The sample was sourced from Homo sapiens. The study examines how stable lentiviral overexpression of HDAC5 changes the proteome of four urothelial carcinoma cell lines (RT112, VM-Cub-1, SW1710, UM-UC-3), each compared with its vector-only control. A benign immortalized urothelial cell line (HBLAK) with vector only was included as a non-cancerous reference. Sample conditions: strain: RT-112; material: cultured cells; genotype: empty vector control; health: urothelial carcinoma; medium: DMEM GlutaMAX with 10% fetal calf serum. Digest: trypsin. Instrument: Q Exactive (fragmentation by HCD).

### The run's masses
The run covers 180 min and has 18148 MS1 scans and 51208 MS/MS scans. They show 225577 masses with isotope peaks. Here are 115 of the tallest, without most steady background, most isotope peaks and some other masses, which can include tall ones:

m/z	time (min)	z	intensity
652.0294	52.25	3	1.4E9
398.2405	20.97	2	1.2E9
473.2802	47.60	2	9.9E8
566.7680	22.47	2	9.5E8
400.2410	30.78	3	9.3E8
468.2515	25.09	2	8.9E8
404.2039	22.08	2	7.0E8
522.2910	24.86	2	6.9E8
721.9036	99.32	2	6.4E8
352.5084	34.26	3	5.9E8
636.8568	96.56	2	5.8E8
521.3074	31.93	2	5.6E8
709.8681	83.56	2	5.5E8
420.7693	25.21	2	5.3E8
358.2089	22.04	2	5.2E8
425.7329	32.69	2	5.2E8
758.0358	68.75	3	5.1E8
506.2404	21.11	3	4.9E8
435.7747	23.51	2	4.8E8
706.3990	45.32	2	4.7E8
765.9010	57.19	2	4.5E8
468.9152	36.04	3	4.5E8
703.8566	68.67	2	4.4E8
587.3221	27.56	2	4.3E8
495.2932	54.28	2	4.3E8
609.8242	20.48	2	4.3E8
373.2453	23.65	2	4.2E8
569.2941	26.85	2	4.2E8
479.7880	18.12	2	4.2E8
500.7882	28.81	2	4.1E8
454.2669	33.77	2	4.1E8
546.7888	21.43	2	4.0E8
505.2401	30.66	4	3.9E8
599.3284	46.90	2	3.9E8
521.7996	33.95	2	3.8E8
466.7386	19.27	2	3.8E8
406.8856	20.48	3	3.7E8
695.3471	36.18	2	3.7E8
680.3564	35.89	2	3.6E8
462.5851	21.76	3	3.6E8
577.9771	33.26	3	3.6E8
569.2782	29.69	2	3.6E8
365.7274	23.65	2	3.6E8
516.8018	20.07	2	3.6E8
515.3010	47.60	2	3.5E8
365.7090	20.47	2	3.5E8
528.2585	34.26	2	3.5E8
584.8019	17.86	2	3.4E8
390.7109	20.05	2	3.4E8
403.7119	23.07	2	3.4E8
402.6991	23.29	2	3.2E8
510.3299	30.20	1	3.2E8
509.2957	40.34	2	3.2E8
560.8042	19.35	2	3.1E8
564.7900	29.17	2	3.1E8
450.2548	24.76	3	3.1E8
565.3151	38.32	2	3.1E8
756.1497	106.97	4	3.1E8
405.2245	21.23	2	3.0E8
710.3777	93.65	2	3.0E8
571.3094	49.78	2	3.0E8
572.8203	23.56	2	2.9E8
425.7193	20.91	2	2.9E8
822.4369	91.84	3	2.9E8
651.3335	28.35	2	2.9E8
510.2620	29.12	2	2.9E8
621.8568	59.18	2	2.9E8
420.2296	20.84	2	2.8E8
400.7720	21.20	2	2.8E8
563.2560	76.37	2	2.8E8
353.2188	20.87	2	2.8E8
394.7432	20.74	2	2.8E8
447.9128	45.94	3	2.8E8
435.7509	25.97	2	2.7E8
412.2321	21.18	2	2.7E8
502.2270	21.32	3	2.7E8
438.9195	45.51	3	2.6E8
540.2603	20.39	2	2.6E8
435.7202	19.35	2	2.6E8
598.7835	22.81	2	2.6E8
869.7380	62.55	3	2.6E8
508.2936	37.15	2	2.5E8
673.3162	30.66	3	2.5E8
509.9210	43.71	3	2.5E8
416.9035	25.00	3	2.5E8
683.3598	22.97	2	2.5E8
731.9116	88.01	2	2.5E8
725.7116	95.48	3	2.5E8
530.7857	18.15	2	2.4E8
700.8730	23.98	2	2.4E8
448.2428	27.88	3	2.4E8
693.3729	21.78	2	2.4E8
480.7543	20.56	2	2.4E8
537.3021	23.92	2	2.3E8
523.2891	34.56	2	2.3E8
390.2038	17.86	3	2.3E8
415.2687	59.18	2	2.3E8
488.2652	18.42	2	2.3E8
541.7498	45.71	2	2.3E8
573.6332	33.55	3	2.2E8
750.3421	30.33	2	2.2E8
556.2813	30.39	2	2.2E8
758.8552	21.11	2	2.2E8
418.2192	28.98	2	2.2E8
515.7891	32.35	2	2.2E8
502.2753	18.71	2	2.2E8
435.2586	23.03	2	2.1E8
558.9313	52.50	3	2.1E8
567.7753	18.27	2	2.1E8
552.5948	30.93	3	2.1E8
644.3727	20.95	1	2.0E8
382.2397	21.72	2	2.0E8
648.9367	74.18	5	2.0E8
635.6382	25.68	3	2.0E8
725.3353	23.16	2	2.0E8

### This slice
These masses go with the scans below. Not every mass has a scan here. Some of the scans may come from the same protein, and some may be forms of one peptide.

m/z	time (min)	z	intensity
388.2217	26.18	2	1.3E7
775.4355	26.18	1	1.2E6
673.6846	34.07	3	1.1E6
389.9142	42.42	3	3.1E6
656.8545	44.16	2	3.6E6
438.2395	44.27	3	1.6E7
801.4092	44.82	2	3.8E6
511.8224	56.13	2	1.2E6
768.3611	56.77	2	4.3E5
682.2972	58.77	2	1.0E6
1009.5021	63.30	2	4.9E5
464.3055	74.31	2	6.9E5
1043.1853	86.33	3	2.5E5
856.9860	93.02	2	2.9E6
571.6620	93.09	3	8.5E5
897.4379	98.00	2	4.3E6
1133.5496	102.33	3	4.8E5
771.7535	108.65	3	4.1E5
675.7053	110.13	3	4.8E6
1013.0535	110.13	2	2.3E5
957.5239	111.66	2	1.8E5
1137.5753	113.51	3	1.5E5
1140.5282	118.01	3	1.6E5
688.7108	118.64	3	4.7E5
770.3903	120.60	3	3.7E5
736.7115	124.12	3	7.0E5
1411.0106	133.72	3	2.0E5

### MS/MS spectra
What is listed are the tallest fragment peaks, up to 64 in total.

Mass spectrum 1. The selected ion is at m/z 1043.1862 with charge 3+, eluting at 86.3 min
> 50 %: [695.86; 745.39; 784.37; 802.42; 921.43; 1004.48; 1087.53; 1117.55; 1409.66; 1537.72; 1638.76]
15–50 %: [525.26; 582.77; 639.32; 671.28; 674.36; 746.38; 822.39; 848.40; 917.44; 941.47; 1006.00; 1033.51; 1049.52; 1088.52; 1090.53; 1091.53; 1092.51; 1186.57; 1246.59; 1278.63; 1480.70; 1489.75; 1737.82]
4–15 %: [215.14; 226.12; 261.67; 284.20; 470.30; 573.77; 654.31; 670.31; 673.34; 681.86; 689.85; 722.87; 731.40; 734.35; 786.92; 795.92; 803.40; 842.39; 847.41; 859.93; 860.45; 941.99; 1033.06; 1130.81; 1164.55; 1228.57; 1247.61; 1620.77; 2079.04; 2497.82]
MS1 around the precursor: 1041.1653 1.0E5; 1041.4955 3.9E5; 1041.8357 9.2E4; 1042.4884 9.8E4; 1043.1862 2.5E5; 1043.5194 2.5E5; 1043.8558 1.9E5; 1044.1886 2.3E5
Best match: C[Pyro-carbamidomethyl]LREEIHKDLLVTGAYEISDQSGGAGGLR
ID confidence: likely
Explained peaks: {"674.36": "y8", "802.42": "y9", "917.44": "y10", "1004.48": "y11", "1117.55": "y12", "1246.59": "y13", "1409.66": "y14", "1480.70": "y15", "1537.72": "y16", "1638.76": "y17", "1737.82": "y18", "2079.04": "y21", "671.28": "b5", "784.37": "b6", "921.43": "b7", "1049.52": "b8", "525.26": "b8^2", "1164.55": "b9", "582.77": "b9^2", "639.32": "b10^2", "695.86": "b11^2", "745.39": "b12^2", "795.92": "b13^2", "859.93": "b15^2", "941.47": "b16^2", "1006.00": "b17^2", "1228.57": "y13-H2O", "1620.77": "y17-H2O", "573.77": "b9-H2O^2", "786.92": "b13-H2O^2"}

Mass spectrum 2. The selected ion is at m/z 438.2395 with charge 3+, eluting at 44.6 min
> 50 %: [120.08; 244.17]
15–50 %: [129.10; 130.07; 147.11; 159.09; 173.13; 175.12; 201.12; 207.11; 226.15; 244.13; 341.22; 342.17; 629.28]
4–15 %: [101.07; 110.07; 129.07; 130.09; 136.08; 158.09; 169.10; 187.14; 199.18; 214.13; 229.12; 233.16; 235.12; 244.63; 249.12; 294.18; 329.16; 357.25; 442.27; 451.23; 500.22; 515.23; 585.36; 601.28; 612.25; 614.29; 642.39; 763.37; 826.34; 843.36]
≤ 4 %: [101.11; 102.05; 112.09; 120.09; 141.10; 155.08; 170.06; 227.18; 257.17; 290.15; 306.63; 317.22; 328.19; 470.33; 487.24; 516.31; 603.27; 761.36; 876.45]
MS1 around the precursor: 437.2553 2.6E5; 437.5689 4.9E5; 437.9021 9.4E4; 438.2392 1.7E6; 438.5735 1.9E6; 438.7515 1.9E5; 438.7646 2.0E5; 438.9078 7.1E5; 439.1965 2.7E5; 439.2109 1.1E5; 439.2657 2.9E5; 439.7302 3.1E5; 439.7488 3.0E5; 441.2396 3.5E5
Best match: GRDWNVDLIPK
ID confidence: confident
Explained peaks: {"147.11": "y1", "244.17": "y2", "357.25": "y3", "470.33": "y4", "585.36": "y5", "214.13": "b2", "329.16": "b3", "515.23": "b4", "629.28": "b5", "843.36": "b7", "129.10": "y1-H2O", "130.09": "y1-NH3", "226.15": "y2-H2O", "612.25": "b5-NH3", "306.63": "b5-NH3^2", "826.34": "b7-NH3", "487.24": "a4", "601.28": "a5", "328.19": "int. VDL", "101.11": "immonium K", "112.09": "immonium R-NH3", "159.09": "immonium W"}

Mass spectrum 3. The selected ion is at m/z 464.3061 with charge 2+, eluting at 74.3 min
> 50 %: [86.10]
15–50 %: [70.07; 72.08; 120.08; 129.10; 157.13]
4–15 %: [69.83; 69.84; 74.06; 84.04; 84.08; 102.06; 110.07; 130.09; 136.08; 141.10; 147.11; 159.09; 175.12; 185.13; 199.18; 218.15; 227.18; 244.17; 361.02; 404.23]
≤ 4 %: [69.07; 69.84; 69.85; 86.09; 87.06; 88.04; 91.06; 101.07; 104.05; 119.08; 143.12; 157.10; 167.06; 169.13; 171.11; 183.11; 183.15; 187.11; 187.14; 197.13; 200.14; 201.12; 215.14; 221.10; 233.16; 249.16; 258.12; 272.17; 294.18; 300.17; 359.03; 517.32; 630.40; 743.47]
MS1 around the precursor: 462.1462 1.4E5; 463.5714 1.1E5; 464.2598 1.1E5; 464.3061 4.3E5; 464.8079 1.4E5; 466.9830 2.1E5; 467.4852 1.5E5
Best match: ALIIIWAK
ID confidence: confident
Explained peaks: {"147.11": "y1", "218.15": "y2", "404.23": "y3", "517.32": "y4", "630.40": "y5", "743.47": "y6", "185.13": "b2", "129.10": "y1-H2O", "130.09": "y1-NH3", "200.14": "y2-H2O", "201.12": "y2-NH3", "157.13": "a2", "199.18": "int. LI-CO", "227.18": "int. LI", "258.12": "int. WA", "300.17": "int. IW", "84.08": "immonium K-NH3", "86.10": "immonium L/I", "159.09": "immonium W"}

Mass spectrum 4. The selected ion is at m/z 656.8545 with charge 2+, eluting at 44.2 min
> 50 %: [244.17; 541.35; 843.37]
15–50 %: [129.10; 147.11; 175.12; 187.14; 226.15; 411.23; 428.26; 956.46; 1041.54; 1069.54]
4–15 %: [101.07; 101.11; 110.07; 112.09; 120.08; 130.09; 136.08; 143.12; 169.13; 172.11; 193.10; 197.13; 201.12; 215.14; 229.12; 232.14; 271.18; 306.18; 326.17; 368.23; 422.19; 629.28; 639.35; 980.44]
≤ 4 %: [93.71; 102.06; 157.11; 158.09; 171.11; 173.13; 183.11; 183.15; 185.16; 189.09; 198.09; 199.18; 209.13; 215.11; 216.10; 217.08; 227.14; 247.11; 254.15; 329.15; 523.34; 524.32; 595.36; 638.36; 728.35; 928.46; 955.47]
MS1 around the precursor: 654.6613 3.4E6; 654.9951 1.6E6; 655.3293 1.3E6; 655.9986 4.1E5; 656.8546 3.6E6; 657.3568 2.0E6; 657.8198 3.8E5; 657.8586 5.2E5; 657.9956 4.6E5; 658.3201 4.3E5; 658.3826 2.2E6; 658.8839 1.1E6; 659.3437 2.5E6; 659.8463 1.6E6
The same neutral mass as scan 2, in a different charge state and at about the same time. Shared peaks include scan 2's b5, b7, y1 and y2.
Best match: GRDWNVDLIPK
ID confidence: confident
Explained peaks: {"147.11": "y1", "244.17": "y2", "629.28": "b5", "728.35": "b6", "843.37": "b7", "422.19": "b7^2", "956.46": "b8", "1069.54": "b9", "129.10": "y1-H2O", "130.09": "y1-NH3", "226.15": "y2-H2O", "227.14": "y2-NH3", "928.46": "a8", "1041.54": "a9", "101.11": "immonium K", "112.09": "immonium R-NH3"}

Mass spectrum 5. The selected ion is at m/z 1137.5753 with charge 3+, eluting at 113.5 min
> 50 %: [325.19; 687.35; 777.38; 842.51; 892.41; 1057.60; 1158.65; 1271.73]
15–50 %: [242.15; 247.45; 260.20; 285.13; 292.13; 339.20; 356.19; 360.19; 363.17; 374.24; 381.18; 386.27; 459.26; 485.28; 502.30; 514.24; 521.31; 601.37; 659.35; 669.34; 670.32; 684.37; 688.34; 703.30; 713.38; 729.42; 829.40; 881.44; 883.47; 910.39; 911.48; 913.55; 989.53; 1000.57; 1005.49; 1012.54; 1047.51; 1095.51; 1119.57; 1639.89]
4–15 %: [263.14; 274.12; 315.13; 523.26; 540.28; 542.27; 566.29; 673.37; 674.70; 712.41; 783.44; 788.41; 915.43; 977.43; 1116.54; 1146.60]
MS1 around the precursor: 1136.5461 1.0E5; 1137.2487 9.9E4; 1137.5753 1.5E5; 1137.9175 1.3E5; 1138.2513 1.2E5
Best match: no confident match

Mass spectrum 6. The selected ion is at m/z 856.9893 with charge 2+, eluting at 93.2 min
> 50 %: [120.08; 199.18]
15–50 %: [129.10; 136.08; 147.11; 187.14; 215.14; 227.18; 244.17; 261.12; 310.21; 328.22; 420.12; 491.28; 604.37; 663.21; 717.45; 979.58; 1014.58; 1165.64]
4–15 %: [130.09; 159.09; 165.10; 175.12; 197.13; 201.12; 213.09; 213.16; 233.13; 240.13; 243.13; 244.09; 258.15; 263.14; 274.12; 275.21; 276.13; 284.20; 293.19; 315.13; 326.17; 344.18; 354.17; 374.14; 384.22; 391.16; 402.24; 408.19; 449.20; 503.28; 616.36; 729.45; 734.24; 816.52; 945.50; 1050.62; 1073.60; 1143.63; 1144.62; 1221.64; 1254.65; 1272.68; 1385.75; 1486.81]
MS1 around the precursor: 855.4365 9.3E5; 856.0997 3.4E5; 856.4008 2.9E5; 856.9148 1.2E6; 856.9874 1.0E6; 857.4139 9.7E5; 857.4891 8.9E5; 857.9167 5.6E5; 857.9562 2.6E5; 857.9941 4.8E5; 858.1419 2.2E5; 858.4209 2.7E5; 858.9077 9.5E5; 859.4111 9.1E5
Best match: IITLEEGDIILTGTPK
ID confidence: confident
Explained peaks: {"147.11": "y1", "244.17": "y2", "402.24": "y4", "503.28": "y5", "616.36": "y6", "729.45": "y7", "1014.58": "y10", "1143.63": "y11", "1272.68": "y12", "1385.75": "y13", "1486.81": "y14", "227.18": "b2", "328.22": "b3", "129.10": "y1-H2O", "130.09": "y1-NH3", "384.22": "y4-H2O", "1254.65": "y12-H2O", "310.21": "b3-H2O", "199.18": "a2", "326.17": "int. TLE-H2O", "344.18": "int. TLE"}

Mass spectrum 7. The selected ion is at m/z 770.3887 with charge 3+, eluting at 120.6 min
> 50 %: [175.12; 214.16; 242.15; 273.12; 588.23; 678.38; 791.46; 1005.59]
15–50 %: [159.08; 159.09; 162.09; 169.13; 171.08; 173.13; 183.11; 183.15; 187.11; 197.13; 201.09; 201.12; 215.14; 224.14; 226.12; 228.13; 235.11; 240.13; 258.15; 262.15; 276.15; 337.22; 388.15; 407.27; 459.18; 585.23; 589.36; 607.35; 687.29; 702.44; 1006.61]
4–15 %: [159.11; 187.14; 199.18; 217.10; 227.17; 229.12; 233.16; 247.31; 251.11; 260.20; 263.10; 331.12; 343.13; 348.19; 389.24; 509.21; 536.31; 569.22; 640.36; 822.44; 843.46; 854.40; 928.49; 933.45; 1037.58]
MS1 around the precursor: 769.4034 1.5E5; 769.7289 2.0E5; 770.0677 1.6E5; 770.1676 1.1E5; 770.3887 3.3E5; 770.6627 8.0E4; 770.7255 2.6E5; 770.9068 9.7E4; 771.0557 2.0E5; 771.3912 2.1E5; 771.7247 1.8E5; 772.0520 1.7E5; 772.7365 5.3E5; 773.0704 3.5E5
Best match: [Carbamidomethyl]-SQDAEVGDGTTSVTLLAAEFLK
ID confidence: likely
Explained peaks: {"260.20": "y2", "407.27": "y3", "536.31": "y4", "607.35": "y5", "678.38": "y6", "791.46": "y7", "1005.59": "y9", "273.12": "b2", "388.15": "b3", "459.18": "b4", "588.23": "b5", "687.29": "b6", "331.12": "int. GDGT"}

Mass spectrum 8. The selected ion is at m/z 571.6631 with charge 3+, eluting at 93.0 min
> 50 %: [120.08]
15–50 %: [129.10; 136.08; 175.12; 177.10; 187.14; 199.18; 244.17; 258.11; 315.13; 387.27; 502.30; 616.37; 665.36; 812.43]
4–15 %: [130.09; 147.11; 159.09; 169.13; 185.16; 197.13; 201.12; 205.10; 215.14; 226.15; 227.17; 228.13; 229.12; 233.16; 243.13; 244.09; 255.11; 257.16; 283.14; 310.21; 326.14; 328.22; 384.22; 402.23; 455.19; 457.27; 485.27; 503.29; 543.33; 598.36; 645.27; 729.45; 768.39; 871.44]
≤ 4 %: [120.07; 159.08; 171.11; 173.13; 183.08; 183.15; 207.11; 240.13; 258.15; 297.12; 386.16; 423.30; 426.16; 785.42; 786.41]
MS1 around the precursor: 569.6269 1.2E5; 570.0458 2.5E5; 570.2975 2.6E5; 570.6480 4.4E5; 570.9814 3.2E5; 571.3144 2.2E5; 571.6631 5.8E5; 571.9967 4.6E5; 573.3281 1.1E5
Same neutral mass as scan 6, in a different charge state and at about the same time. Recurring here: that scan's b2, b3, y1, y2, y4, y5, y6 and y7.
Best match: IITLEEGDIILTGTPK
ID confidence: confident
Explained peaks: {"147.11": "y1", "244.17": "y2", "402.23": "y4", "503.29": "y5", "616.37": "y6", "729.45": "y7", "227.17": "b2", "328.22": "b3", "871.44": "b8", "129.10": "y1-H2O", "130.09": "y1-NH3", "226.15": "y2-H2O", "384.22": "y4-H2O", "485.27": "y5-H2O", "598.36": "y6-H2O", "310.21": "b3-H2O", "423.30": "b4-H2O", "199.18": "a2", "457.27": "int. ITLE"}

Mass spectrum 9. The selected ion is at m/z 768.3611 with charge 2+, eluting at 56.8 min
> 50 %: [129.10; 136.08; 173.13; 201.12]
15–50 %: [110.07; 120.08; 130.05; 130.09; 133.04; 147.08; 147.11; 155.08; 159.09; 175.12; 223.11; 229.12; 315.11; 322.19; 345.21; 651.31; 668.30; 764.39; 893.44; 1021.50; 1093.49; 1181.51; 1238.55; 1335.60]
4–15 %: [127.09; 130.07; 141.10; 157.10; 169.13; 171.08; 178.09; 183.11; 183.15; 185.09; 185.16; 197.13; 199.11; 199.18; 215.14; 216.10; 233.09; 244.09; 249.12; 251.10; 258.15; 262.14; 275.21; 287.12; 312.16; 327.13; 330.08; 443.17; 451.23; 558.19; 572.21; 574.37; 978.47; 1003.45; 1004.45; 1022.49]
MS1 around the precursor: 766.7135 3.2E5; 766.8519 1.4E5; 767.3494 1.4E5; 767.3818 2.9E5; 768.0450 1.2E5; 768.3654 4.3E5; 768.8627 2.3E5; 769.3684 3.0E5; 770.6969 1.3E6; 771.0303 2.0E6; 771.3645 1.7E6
Best match: SLPGC[Carbamidomethyl]QEIAEEFR
ID confidence: confident
Explained peaks: {"175.12": "y1", "322.19": "y2", "451.23": "y3", "651.31": "y5", "764.39": "y6", "893.44": "y7", "1021.50": "y8", "1181.51": "y9", "1238.55": "y10", "1335.60": "y11", "668.30": "y11^2", "201.12": "b2", "1004.45": "y8-NH3", "183.11": "b2-H2O", "173.13": "a2", "315.11": "int. PGC[Carbamidomethyl]", "443.17": "int. PGC[Carbamidomethyl]Q", "572.21": "int. PGC[Carbamidomethyl]QE", "120.08": "immonium F", "133.04": "immonium C(cam)"}

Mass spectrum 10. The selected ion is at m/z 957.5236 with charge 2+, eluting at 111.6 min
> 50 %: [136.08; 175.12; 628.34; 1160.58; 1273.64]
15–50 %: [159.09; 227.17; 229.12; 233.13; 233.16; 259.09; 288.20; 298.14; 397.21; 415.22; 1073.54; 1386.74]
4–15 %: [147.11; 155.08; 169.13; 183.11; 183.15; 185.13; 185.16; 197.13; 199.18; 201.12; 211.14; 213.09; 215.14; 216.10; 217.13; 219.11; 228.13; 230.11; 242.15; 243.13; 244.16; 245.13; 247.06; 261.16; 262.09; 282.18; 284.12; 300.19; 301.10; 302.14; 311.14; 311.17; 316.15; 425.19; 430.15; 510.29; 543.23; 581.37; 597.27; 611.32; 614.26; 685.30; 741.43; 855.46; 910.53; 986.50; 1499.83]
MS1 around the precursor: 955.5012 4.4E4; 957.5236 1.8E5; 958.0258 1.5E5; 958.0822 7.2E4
Best match: LDSVLLLSSMNLPGGELR
ID confidence: confident
Explained peaks: {"175.12": "y1", "288.20": "y2", "628.34": "y6", "741.43": "y7", "855.46": "y8", "986.50": "y9", "1073.54": "y10", "1160.58": "y11", "1273.64": "y12", "1386.74": "y13", "1499.83": "y14", "229.12": "b2", "316.15": "b3", "415.22": "b4", "611.32": "y6-NH3", "298.14": "b3-H2O", "397.21": "b4-H2O", "510.29": "b5-H2O", "910.53": "b9-H2O", "201.12": "a2", "155.08": "int. PG", "183.15": "int. LP-CO", "199.18": "int. LL-CO", "211.14": "int. LP", "215.14": "int. EL-CO", "227.17": "int. LL", "228.13": "int. NL", "243.13": "int. EL", "282.18": "int. SVL-H2O", "300.19": "int. SVL"}

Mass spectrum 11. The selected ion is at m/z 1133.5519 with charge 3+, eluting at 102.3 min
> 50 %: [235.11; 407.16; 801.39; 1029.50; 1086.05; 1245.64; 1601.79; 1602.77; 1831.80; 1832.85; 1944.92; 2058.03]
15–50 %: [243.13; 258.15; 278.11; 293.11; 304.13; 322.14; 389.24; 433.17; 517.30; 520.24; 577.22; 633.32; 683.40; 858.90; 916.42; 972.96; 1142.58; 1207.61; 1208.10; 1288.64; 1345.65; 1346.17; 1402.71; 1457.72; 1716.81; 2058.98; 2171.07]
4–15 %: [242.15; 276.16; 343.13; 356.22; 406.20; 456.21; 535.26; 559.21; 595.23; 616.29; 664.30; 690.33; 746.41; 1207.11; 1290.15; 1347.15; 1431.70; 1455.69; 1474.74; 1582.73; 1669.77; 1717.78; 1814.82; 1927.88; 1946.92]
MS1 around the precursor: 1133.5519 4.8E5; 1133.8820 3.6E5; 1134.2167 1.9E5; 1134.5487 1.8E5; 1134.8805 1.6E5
Best match: SFSESGINYEIIIIDDGSPDGTRDVAEQLEK with an M+1 precursor
ID confidence: likely
Alternative assignments: SFSESGIN[Deamidated]YEIIIIDDGSPDGTRDVAEQLEK (unlikely)
Explained peaks, assuming the first: {"276.16": "y2", "389.24": "y3", "517.30": "y4", "1245.64": "y11", "1457.72": "y13", "1601.79": "y15", "801.39": "y15^2", "1716.81": "y16", "858.90": "y16^2", "1831.80": "y17", "916.42": "y17^2", "1944.92": "y18", "972.96": "y18^2", "2058.03": "y19", "1029.50": "y19^2", "2171.07": "y20", "1086.05": "y20^2", "1142.58": "y21^2", "1207.11": "y22^2", "1288.64": "y23^2", "1345.65": "y24^2", "235.11": "b2", "322.14": "b3", "595.23": "b6", "258.15": "y2-H2O", "1814.82": "y17-NH3", "1927.88": "y18-NH3", "304.13": "b3-H2O", "433.17": "b4-H2O", "577.22": "b6-H2O", "242.15": "int. QL", "243.13": "int. EI", "278.11": "int. NY", "293.11": "int. YE", "356.22": "int. EII", "406.20": "int. YEI", "407.16": "int. NYE", "520.24": "int. INYE", "1207.61": "y22^2 isotope"}

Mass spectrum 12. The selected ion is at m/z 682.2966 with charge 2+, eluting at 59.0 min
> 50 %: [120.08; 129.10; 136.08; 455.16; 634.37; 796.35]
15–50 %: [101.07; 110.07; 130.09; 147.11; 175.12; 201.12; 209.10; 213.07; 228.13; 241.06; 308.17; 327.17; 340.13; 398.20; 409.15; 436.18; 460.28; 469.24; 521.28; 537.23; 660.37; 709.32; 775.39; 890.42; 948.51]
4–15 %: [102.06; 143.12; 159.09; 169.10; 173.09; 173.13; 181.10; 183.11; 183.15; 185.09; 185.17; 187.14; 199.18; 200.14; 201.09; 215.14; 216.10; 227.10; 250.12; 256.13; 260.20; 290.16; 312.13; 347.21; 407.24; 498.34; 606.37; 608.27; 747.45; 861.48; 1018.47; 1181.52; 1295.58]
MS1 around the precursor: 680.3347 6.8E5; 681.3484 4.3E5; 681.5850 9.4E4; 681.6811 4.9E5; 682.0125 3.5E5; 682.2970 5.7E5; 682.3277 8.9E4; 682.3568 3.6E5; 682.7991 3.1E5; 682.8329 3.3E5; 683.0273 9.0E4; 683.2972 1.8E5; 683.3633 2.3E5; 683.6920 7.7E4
Best match: C[Pyro-carbamidomethyl]PVDLSTATC[Carbamidomethyl]EK
ID confidence: likely
Explained peaks: {"147.11": "y1", "436.18": "y3", "537.23": "y4", "608.27": "y5", "709.32": "y6", "796.35": "y7", "241.06": "b2", "340.13": "b3", "455.16": "b4", "129.10": "y1-H2O", "130.09": "y1-NH3", "213.07": "a2", "312.13": "a3", "102.06": "immonium E"}

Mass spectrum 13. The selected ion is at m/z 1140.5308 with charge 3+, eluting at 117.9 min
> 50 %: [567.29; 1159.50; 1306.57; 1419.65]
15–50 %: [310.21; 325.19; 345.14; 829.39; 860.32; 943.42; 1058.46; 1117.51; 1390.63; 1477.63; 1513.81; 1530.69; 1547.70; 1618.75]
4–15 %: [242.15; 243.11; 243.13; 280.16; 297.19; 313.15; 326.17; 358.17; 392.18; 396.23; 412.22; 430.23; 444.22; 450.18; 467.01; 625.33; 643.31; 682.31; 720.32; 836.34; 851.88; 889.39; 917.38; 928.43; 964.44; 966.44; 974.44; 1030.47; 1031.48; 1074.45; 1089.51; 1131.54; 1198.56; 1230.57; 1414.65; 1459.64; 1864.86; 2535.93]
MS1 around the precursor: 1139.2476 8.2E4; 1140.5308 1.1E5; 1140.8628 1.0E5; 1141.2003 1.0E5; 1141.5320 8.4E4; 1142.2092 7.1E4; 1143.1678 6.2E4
Best match: YDLLDC[Carbamidomethyl]HISIC[Carbamidomethyl]SPQVAQLFTDNFDYQTR
ID confidence: confident
Explained peaks: {"567.29": "y4", "682.31": "y5", "829.39": "y6", "943.42": "y7", "1058.46": "y8", "1159.50": "y9", "1306.57": "y10", "1419.65": "y11", "1547.70": "y12", "1618.75": "y13", "392.18": "b3", "917.38": "b7", "1030.47": "b8", "1117.51": "b9", "1230.57": "b10", "1390.63": "b11", "1477.63": "b12", "851.88": "b14^2", "1530.69": "y12-NH3", "450.18": "b7-H2O^2", "1459.64": "b12-H2O", "928.43": "b16-NH3^2", "889.39": "a7", "1089.51": "a9", "242.15": "int. QL", "313.15": "int. SPQ", "325.19": "int. PQV", "396.23": "int. PQVA", "412.22": "int. SPQV", "1031.48": "b8 isotope"}

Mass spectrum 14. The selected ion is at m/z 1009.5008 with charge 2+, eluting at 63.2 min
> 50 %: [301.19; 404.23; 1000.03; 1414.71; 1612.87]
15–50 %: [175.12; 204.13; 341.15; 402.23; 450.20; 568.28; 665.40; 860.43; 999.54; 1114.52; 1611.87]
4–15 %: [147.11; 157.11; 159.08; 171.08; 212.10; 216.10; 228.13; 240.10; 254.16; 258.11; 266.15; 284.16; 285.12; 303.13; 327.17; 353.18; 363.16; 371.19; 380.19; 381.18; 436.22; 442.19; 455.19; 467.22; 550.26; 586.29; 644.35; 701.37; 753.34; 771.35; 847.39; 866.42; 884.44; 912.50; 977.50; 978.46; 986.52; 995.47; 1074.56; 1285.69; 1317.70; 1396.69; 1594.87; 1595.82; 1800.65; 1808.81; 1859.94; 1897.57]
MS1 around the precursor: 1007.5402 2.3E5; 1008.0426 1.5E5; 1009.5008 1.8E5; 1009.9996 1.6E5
Best match: GSASTSLPNETLSELETPGK
ID confidence: confident
Explained peaks: {"147.11": "y1", "204.13": "y2", "301.19": "y3", "402.23": "y4", "644.35": "y6", "860.43": "y8", "1074.56": "y10", "1414.71": "y13", "216.10": "b3", "303.13": "b4", "284.16": "y3-NH3", "1396.69": "y13-H2O", "285.12": "b4-H2O", "586.29": "b7-H2O", "341.15": "int. PNE", "442.19": "int. PNET"}

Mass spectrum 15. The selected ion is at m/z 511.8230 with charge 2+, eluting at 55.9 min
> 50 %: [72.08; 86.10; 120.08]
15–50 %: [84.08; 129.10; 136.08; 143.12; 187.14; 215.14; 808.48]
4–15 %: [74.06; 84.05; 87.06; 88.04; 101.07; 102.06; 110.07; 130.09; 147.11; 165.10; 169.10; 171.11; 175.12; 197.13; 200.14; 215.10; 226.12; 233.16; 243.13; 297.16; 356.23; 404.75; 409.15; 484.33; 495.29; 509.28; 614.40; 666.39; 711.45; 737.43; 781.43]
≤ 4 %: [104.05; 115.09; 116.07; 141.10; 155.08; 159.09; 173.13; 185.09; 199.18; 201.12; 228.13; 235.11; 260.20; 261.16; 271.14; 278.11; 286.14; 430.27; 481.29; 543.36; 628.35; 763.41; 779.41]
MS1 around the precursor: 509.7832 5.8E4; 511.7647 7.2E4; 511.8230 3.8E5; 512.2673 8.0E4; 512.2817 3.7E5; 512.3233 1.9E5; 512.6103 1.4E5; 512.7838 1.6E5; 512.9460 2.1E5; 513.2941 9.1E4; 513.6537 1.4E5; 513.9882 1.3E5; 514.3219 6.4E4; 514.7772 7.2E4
Best match: TLPPALAALR
ID confidence: confident
Explained peaks: {"175.12": "y1", "430.27": "y4", "543.36": "y5", "614.40": "y6", "711.45": "y7", "356.23": "y7^2", "404.75": "y8^2", "215.14": "b2", "197.13": "b2-H2O", "74.06": "a1", "187.14": "a2", "86.10": "immonium L/I"}

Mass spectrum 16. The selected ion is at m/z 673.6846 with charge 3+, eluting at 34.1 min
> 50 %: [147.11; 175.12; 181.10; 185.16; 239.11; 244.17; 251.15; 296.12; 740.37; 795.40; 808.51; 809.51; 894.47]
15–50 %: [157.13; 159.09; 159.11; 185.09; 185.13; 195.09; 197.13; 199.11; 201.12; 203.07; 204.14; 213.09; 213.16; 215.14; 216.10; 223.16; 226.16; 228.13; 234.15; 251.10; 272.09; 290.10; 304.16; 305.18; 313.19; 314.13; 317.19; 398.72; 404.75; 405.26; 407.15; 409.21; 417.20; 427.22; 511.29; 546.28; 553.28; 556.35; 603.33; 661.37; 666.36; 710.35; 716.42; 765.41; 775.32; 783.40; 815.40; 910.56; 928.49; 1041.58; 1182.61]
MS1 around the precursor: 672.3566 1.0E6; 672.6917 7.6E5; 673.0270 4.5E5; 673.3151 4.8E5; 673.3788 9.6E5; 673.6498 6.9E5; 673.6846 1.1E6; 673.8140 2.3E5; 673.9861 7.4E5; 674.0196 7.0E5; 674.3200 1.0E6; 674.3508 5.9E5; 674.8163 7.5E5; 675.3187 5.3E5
Best match: DPTLLPPETGGAGGEAPSKPK
ID confidence: probable
Explained peaks: {"147.11": "y1", "244.17": "y2", "556.35": "y5", "740.37": "y16^2", "213.09": "b2", "314.13": "b3", "427.22": "b4", "226.16": "y2-H2O", "296.12": "b3-H2O", "409.21": "b4-H2O", "185.09": "a2", "216.10": "int. TGG", "313.19": "int. PSK"}

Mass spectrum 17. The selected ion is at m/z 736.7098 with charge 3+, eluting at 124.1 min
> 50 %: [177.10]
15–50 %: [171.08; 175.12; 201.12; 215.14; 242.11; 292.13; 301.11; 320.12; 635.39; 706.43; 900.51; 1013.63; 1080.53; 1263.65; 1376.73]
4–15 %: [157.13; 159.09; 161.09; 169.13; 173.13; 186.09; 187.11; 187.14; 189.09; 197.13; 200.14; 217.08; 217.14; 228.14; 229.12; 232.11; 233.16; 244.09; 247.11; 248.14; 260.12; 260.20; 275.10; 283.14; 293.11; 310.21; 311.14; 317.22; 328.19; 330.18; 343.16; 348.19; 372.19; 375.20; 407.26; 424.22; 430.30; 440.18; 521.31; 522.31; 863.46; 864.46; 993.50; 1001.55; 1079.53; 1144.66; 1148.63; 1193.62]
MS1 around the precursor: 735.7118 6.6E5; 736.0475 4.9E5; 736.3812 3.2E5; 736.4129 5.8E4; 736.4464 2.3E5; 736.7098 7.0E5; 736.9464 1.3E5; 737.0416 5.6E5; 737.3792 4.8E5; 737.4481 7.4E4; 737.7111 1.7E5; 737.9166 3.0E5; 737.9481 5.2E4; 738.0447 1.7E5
Best match: [Carbamidomethyl]-FDLGQDVIDFTGHALALYR
ID confidence: likely
Explained peaks: {"175.12": "y1", "522.31": "y4", "635.39": "y5", "706.43": "y6", "900.51": "y8", "1001.55": "y9", "1148.63": "y10", "1263.65": "y11", "1376.73": "y12", "320.12": "b2", "993.50": "y18-H2O^2", "177.10": "a1", "292.13": "a2", "301.11": "int. GQD", "328.19": "int. DVI", "343.16": "int. QDV", "348.19": "int. ALY"}

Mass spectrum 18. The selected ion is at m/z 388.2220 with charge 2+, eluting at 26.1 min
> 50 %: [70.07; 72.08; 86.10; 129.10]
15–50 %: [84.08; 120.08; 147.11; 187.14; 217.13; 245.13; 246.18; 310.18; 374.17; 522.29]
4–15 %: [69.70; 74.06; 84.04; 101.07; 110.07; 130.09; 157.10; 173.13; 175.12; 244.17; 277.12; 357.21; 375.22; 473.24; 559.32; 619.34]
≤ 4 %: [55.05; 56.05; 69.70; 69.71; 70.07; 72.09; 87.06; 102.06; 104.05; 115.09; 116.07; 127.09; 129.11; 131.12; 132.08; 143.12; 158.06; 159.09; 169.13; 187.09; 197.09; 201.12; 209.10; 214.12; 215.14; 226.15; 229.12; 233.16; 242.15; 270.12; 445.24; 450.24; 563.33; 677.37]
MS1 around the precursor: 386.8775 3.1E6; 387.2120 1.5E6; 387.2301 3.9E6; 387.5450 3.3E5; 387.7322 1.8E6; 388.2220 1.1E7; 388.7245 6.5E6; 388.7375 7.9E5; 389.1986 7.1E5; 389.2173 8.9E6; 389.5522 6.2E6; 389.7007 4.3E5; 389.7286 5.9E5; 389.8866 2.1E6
Best match: GVPFEVK
ID confidence: confident
Explained peaks: {"147.11": "y1", "246.18": "y2", "375.22": "y3", "522.29": "y4", "619.34": "y5", "310.18": "y5^2", "157.10": "b2", "130.09": "y1-NH3", "357.21": "y3-H2O", "129.10": "a2", "226.15": "a3", "201.12": "int. EV-CO", "217.13": "int. PF-CO", "229.12": "int. EV", "245.13": "int. PF", "277.12": "int. FE", "374.17": "int. PFE", "473.24": "int. VPFE", "70.07": "immonium P", "72.08": "immonium V", "84.04": "immonium E-H2O", "84.08": "immonium K-NH3", "102.06": "immonium E", "120.08": "immonium F"}

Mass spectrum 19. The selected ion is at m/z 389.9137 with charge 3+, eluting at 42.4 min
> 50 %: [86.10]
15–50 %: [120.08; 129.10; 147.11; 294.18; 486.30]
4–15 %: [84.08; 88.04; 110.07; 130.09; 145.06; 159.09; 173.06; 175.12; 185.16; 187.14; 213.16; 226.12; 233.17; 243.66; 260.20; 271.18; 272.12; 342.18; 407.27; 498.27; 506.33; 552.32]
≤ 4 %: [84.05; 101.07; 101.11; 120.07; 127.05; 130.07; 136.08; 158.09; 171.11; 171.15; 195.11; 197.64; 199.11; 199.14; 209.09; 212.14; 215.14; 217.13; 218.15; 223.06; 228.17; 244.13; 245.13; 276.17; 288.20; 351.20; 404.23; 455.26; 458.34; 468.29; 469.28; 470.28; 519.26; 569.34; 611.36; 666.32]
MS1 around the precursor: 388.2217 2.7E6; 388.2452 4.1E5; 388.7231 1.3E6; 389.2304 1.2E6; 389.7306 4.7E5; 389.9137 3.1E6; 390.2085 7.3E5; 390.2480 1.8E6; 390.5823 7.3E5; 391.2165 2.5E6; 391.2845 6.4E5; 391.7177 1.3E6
Best match: VKPPFIPTIR
ID confidence: likely
Explained peaks: {"175.12": "y1", "288.20": "y2", "486.30": "y4", "243.66": "y4^2", "228.17": "b2", "569.34": "b5", "158.09": "y1-NH3", "271.18": "y2-NH3", "468.29": "y4-H2O", "469.28": "y4-NH3", "552.32": "b5-NH3", "276.17": "b5-H2O^2", "171.11": "int. PT-CO", "187.14": "int. TI-CO", "195.11": "int. PP", "199.11": "int. PT", "215.14": "int. TI", "217.13": "int. PF-CO", "245.13": "int. PF", "342.18": "int. PPF", "455.26": "int. PPFI", "470.28": "int. KPPF", "84.08": "immonium K-NH3", "86.10": "immonium L/I", "101.11": "immonium K", "120.08": "immonium F"}

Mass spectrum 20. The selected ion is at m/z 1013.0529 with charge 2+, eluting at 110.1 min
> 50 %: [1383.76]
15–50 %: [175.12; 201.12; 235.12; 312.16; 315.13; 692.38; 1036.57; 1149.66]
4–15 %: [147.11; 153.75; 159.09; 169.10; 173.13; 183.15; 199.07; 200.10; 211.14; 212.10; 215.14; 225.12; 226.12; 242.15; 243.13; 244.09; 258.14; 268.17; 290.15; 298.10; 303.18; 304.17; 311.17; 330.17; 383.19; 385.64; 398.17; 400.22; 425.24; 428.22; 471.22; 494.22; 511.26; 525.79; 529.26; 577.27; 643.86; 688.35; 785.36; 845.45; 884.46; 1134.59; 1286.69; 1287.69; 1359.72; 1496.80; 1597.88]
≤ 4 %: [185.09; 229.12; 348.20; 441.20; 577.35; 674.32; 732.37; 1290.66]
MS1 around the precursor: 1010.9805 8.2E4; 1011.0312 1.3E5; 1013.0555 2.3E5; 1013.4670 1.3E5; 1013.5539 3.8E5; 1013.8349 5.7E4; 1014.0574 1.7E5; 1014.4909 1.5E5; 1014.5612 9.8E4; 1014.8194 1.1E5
Best match: AQDITLPHLC[Carbamidomethyl]SVLLAFAR
ID confidence: confident
Explained peaks: {"175.12": "y1", "577.35": "y5", "1036.57": "y9", "1149.66": "y10", "1286.69": "y11", "643.86": "y11^2", "1383.76": "y12", "692.38": "y12^2", "1597.88": "y14", "200.10": "b2", "315.13": "b3", "428.22": "b4", "529.26": "b5", "298.10": "b3-NH3", "511.26": "b5-H2O", "400.22": "a4", "183.15": "int. LP-CO", "201.12": "int. DI-CO", "211.14": "int. LP", "215.14": "int. IT", "229.12": "int. DI", "244.09": "int. QD", "312.16": "int. DIT-H2O", "330.17": "int. DIT", "348.20": "int. LPH", "1287.69": "y11 isotope"}

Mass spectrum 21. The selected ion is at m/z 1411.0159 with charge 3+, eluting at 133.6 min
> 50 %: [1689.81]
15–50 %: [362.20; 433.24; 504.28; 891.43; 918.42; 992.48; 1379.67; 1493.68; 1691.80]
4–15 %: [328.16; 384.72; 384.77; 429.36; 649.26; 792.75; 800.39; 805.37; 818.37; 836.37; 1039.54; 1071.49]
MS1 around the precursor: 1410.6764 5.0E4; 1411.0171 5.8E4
Best match: ESAYNTGIVVDFSENLFFASFSLPVDGTEVTC[Carbamidomethyl]QVAASQK with an M+3 precursor
ID confidence: possible
Explained peaks: {"362.20": "y3", "433.24": "y4", "504.28": "y5", "891.43": "y8", "992.48": "y9", "1493.68": "y14", "1689.81": "y16", "836.37": "b8", "818.37": "b8-H2O", "918.42": "b9-NH3"}

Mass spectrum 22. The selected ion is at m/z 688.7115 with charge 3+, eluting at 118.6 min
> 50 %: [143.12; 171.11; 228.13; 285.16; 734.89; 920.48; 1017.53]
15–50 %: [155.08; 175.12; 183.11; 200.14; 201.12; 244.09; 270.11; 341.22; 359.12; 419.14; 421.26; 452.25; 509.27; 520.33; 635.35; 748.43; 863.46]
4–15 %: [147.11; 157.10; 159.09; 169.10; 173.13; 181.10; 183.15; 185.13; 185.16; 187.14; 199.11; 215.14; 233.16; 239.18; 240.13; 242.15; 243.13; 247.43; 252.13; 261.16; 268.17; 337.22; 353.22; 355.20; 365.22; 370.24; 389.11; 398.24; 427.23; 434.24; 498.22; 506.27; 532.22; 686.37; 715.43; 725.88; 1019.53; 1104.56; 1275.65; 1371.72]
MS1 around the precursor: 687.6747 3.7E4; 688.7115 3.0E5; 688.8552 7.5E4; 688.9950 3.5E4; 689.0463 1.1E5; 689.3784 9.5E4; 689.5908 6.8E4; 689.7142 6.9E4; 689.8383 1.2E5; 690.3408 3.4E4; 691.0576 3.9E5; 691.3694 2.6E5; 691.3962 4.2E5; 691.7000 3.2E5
Best match: GINLPTPPGLSPGDLDVFVR
ID confidence: confident
Explained peaks: {"175.12": "y1", "421.26": "y3", "520.33": "y4", "635.35": "y5", "748.43": "y6", "863.46": "y7", "920.48": "y8", "1017.53": "y9", "509.27": "y9^2", "1104.56": "y10", "1371.72": "y13", "686.37": "y13^2", "734.89": "y14^2", "171.11": "b2", "285.16": "b3", "398.24": "b4", "725.88": "y14-H2O^2", "143.12": "a2", "370.24": "a4", "155.08": "int. PG", "173.13": "int. LS-CO", "181.10": "int. PT-H2O", "183.11": "int. LS-H2O", "199.11": "int. PT", "200.14": "int. IN-CO", "201.12": "int. LS", "228.13": "int. IN", "252.13": "int. PPG", "268.17": "int. PGL", "270.11": "int. PGD", "341.22": "int. INL", "355.20": "int. PGLS", "365.22": "int. PPGL", "498.22": "int. PGDLD"}

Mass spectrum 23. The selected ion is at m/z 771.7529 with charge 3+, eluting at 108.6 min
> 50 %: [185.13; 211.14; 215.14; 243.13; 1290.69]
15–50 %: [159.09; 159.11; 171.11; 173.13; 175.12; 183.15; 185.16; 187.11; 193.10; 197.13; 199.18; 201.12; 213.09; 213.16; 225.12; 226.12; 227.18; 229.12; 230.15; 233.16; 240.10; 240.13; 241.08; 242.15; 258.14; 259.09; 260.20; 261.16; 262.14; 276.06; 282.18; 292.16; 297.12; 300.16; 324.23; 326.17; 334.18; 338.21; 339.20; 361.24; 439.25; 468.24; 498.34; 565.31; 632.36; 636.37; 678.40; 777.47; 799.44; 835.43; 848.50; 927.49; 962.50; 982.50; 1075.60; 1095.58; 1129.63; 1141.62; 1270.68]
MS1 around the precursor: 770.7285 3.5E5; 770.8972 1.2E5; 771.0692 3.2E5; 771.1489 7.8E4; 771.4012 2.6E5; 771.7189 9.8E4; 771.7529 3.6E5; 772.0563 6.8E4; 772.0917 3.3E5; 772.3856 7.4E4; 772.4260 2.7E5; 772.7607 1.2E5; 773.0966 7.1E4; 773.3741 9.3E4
Best match: ALDPLLYEKETLQYFQTLK
ID confidence: probable
Explained peaks: {"260.20": "y2", "361.24": "y3", "636.37": "y5", "799.44": "y6", "927.49": "y7", "1141.62": "y9", "1270.68": "y10", "185.13": "b2", "300.16": "b3"}
Probably co-isolated: QGQYSPMAIEEQVAVIYAGVR/3 at m/z 770.39, with y1 175.12, y5 565.31, y6 678.40, y7 777.47, y8 848.50

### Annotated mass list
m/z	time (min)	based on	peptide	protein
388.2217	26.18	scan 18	GVPFEVK	AIMP1
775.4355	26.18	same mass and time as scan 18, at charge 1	GVPFEVK	AIMP1
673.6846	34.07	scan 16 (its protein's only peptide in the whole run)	DPTLLPPETGGAGGEAPSKPK	BCAS1 (rests on one peptide)
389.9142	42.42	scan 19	VKPPFIPTIR (uncertain)	-
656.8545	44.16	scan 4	GRDWNVDLIPK	GDI2 (or a close relative)
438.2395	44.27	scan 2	GRDWNVDLIPK	GDI2 (or a close relative)
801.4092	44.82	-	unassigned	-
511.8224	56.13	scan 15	TLPPALAALR	RABGGTA
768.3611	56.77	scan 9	SLPGC[Carbamidomethyl]QEIAEEFR	PHC2
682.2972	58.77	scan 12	C[Pyro-carbamidomethyl]PVDLSTATC[Carbamidomethyl]EK (uncertain)	ITGA2, if the peptide is right
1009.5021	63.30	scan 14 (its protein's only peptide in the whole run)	GSASTSLPNETLSELETPGK	VGLL1 (rests on one peptide)
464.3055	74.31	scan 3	ALIIIWAK	GEMIN4
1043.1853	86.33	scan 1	C[Pyro-carbamidomethyl]LREEIHKDLLVTGAYEISDQSGGAGGLR (uncertain)	TMED10, if the peptide is right
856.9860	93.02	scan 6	IITLEEGDIILTGTPK	FAHD1
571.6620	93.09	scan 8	IITLEEGDIILTGTPK	FAHD1
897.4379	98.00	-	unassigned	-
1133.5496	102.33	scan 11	SFSESGINYEIIIIDDGSPDGTRDVAEQLEK with an M+1 precursor (uncertain)	DPM1
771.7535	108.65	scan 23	ALDPLLYEKETLQYFQTLK	RABGGTA
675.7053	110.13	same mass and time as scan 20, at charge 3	AQDITLPHLC[Carbamidomethyl]SVLLAFAR	TBRG4
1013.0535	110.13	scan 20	AQDITLPHLC[Carbamidomethyl]SVLLAFAR	TBRG4
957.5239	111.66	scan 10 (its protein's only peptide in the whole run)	LDSVLLLSSMNLPGGELR	EXOSC2 (rests on one peptide)
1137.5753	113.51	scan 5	unassigned	-
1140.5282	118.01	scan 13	YDLLDC[Carbamidomethyl]HISIC[Carbamidomethyl]SPQVAQLFTDNFDYQTR	EIF2B5
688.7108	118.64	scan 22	GINLPTPPGLSPGDLDVFVR	CC2D1A
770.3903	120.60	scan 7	[Carbamidomethyl]-SQDAEVGDGTTSVTLLAAEFLK (uncertain)	CCT7, if the peptide is right
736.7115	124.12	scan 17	[Carbamidomethyl]-FDLGQDVIDFTGHALALYR (uncertain)	GDI2 (or a close relative), if the peptide is right
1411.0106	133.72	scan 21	ESAYNTGIVVDFSENLFFASFSLPVDGTEVTC[Carbamidomethyl]QVAASQK with an M+3 precursor (uncertain)	ITGA2, if the peptide is right

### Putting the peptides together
- Scans 15 and 23: 2 peptides of Geranylgeranyl transferase type-2 subunit alpha (RABGGTA, Q92696). These scans cover residues 394-412 and 477-486 of its 567 residues.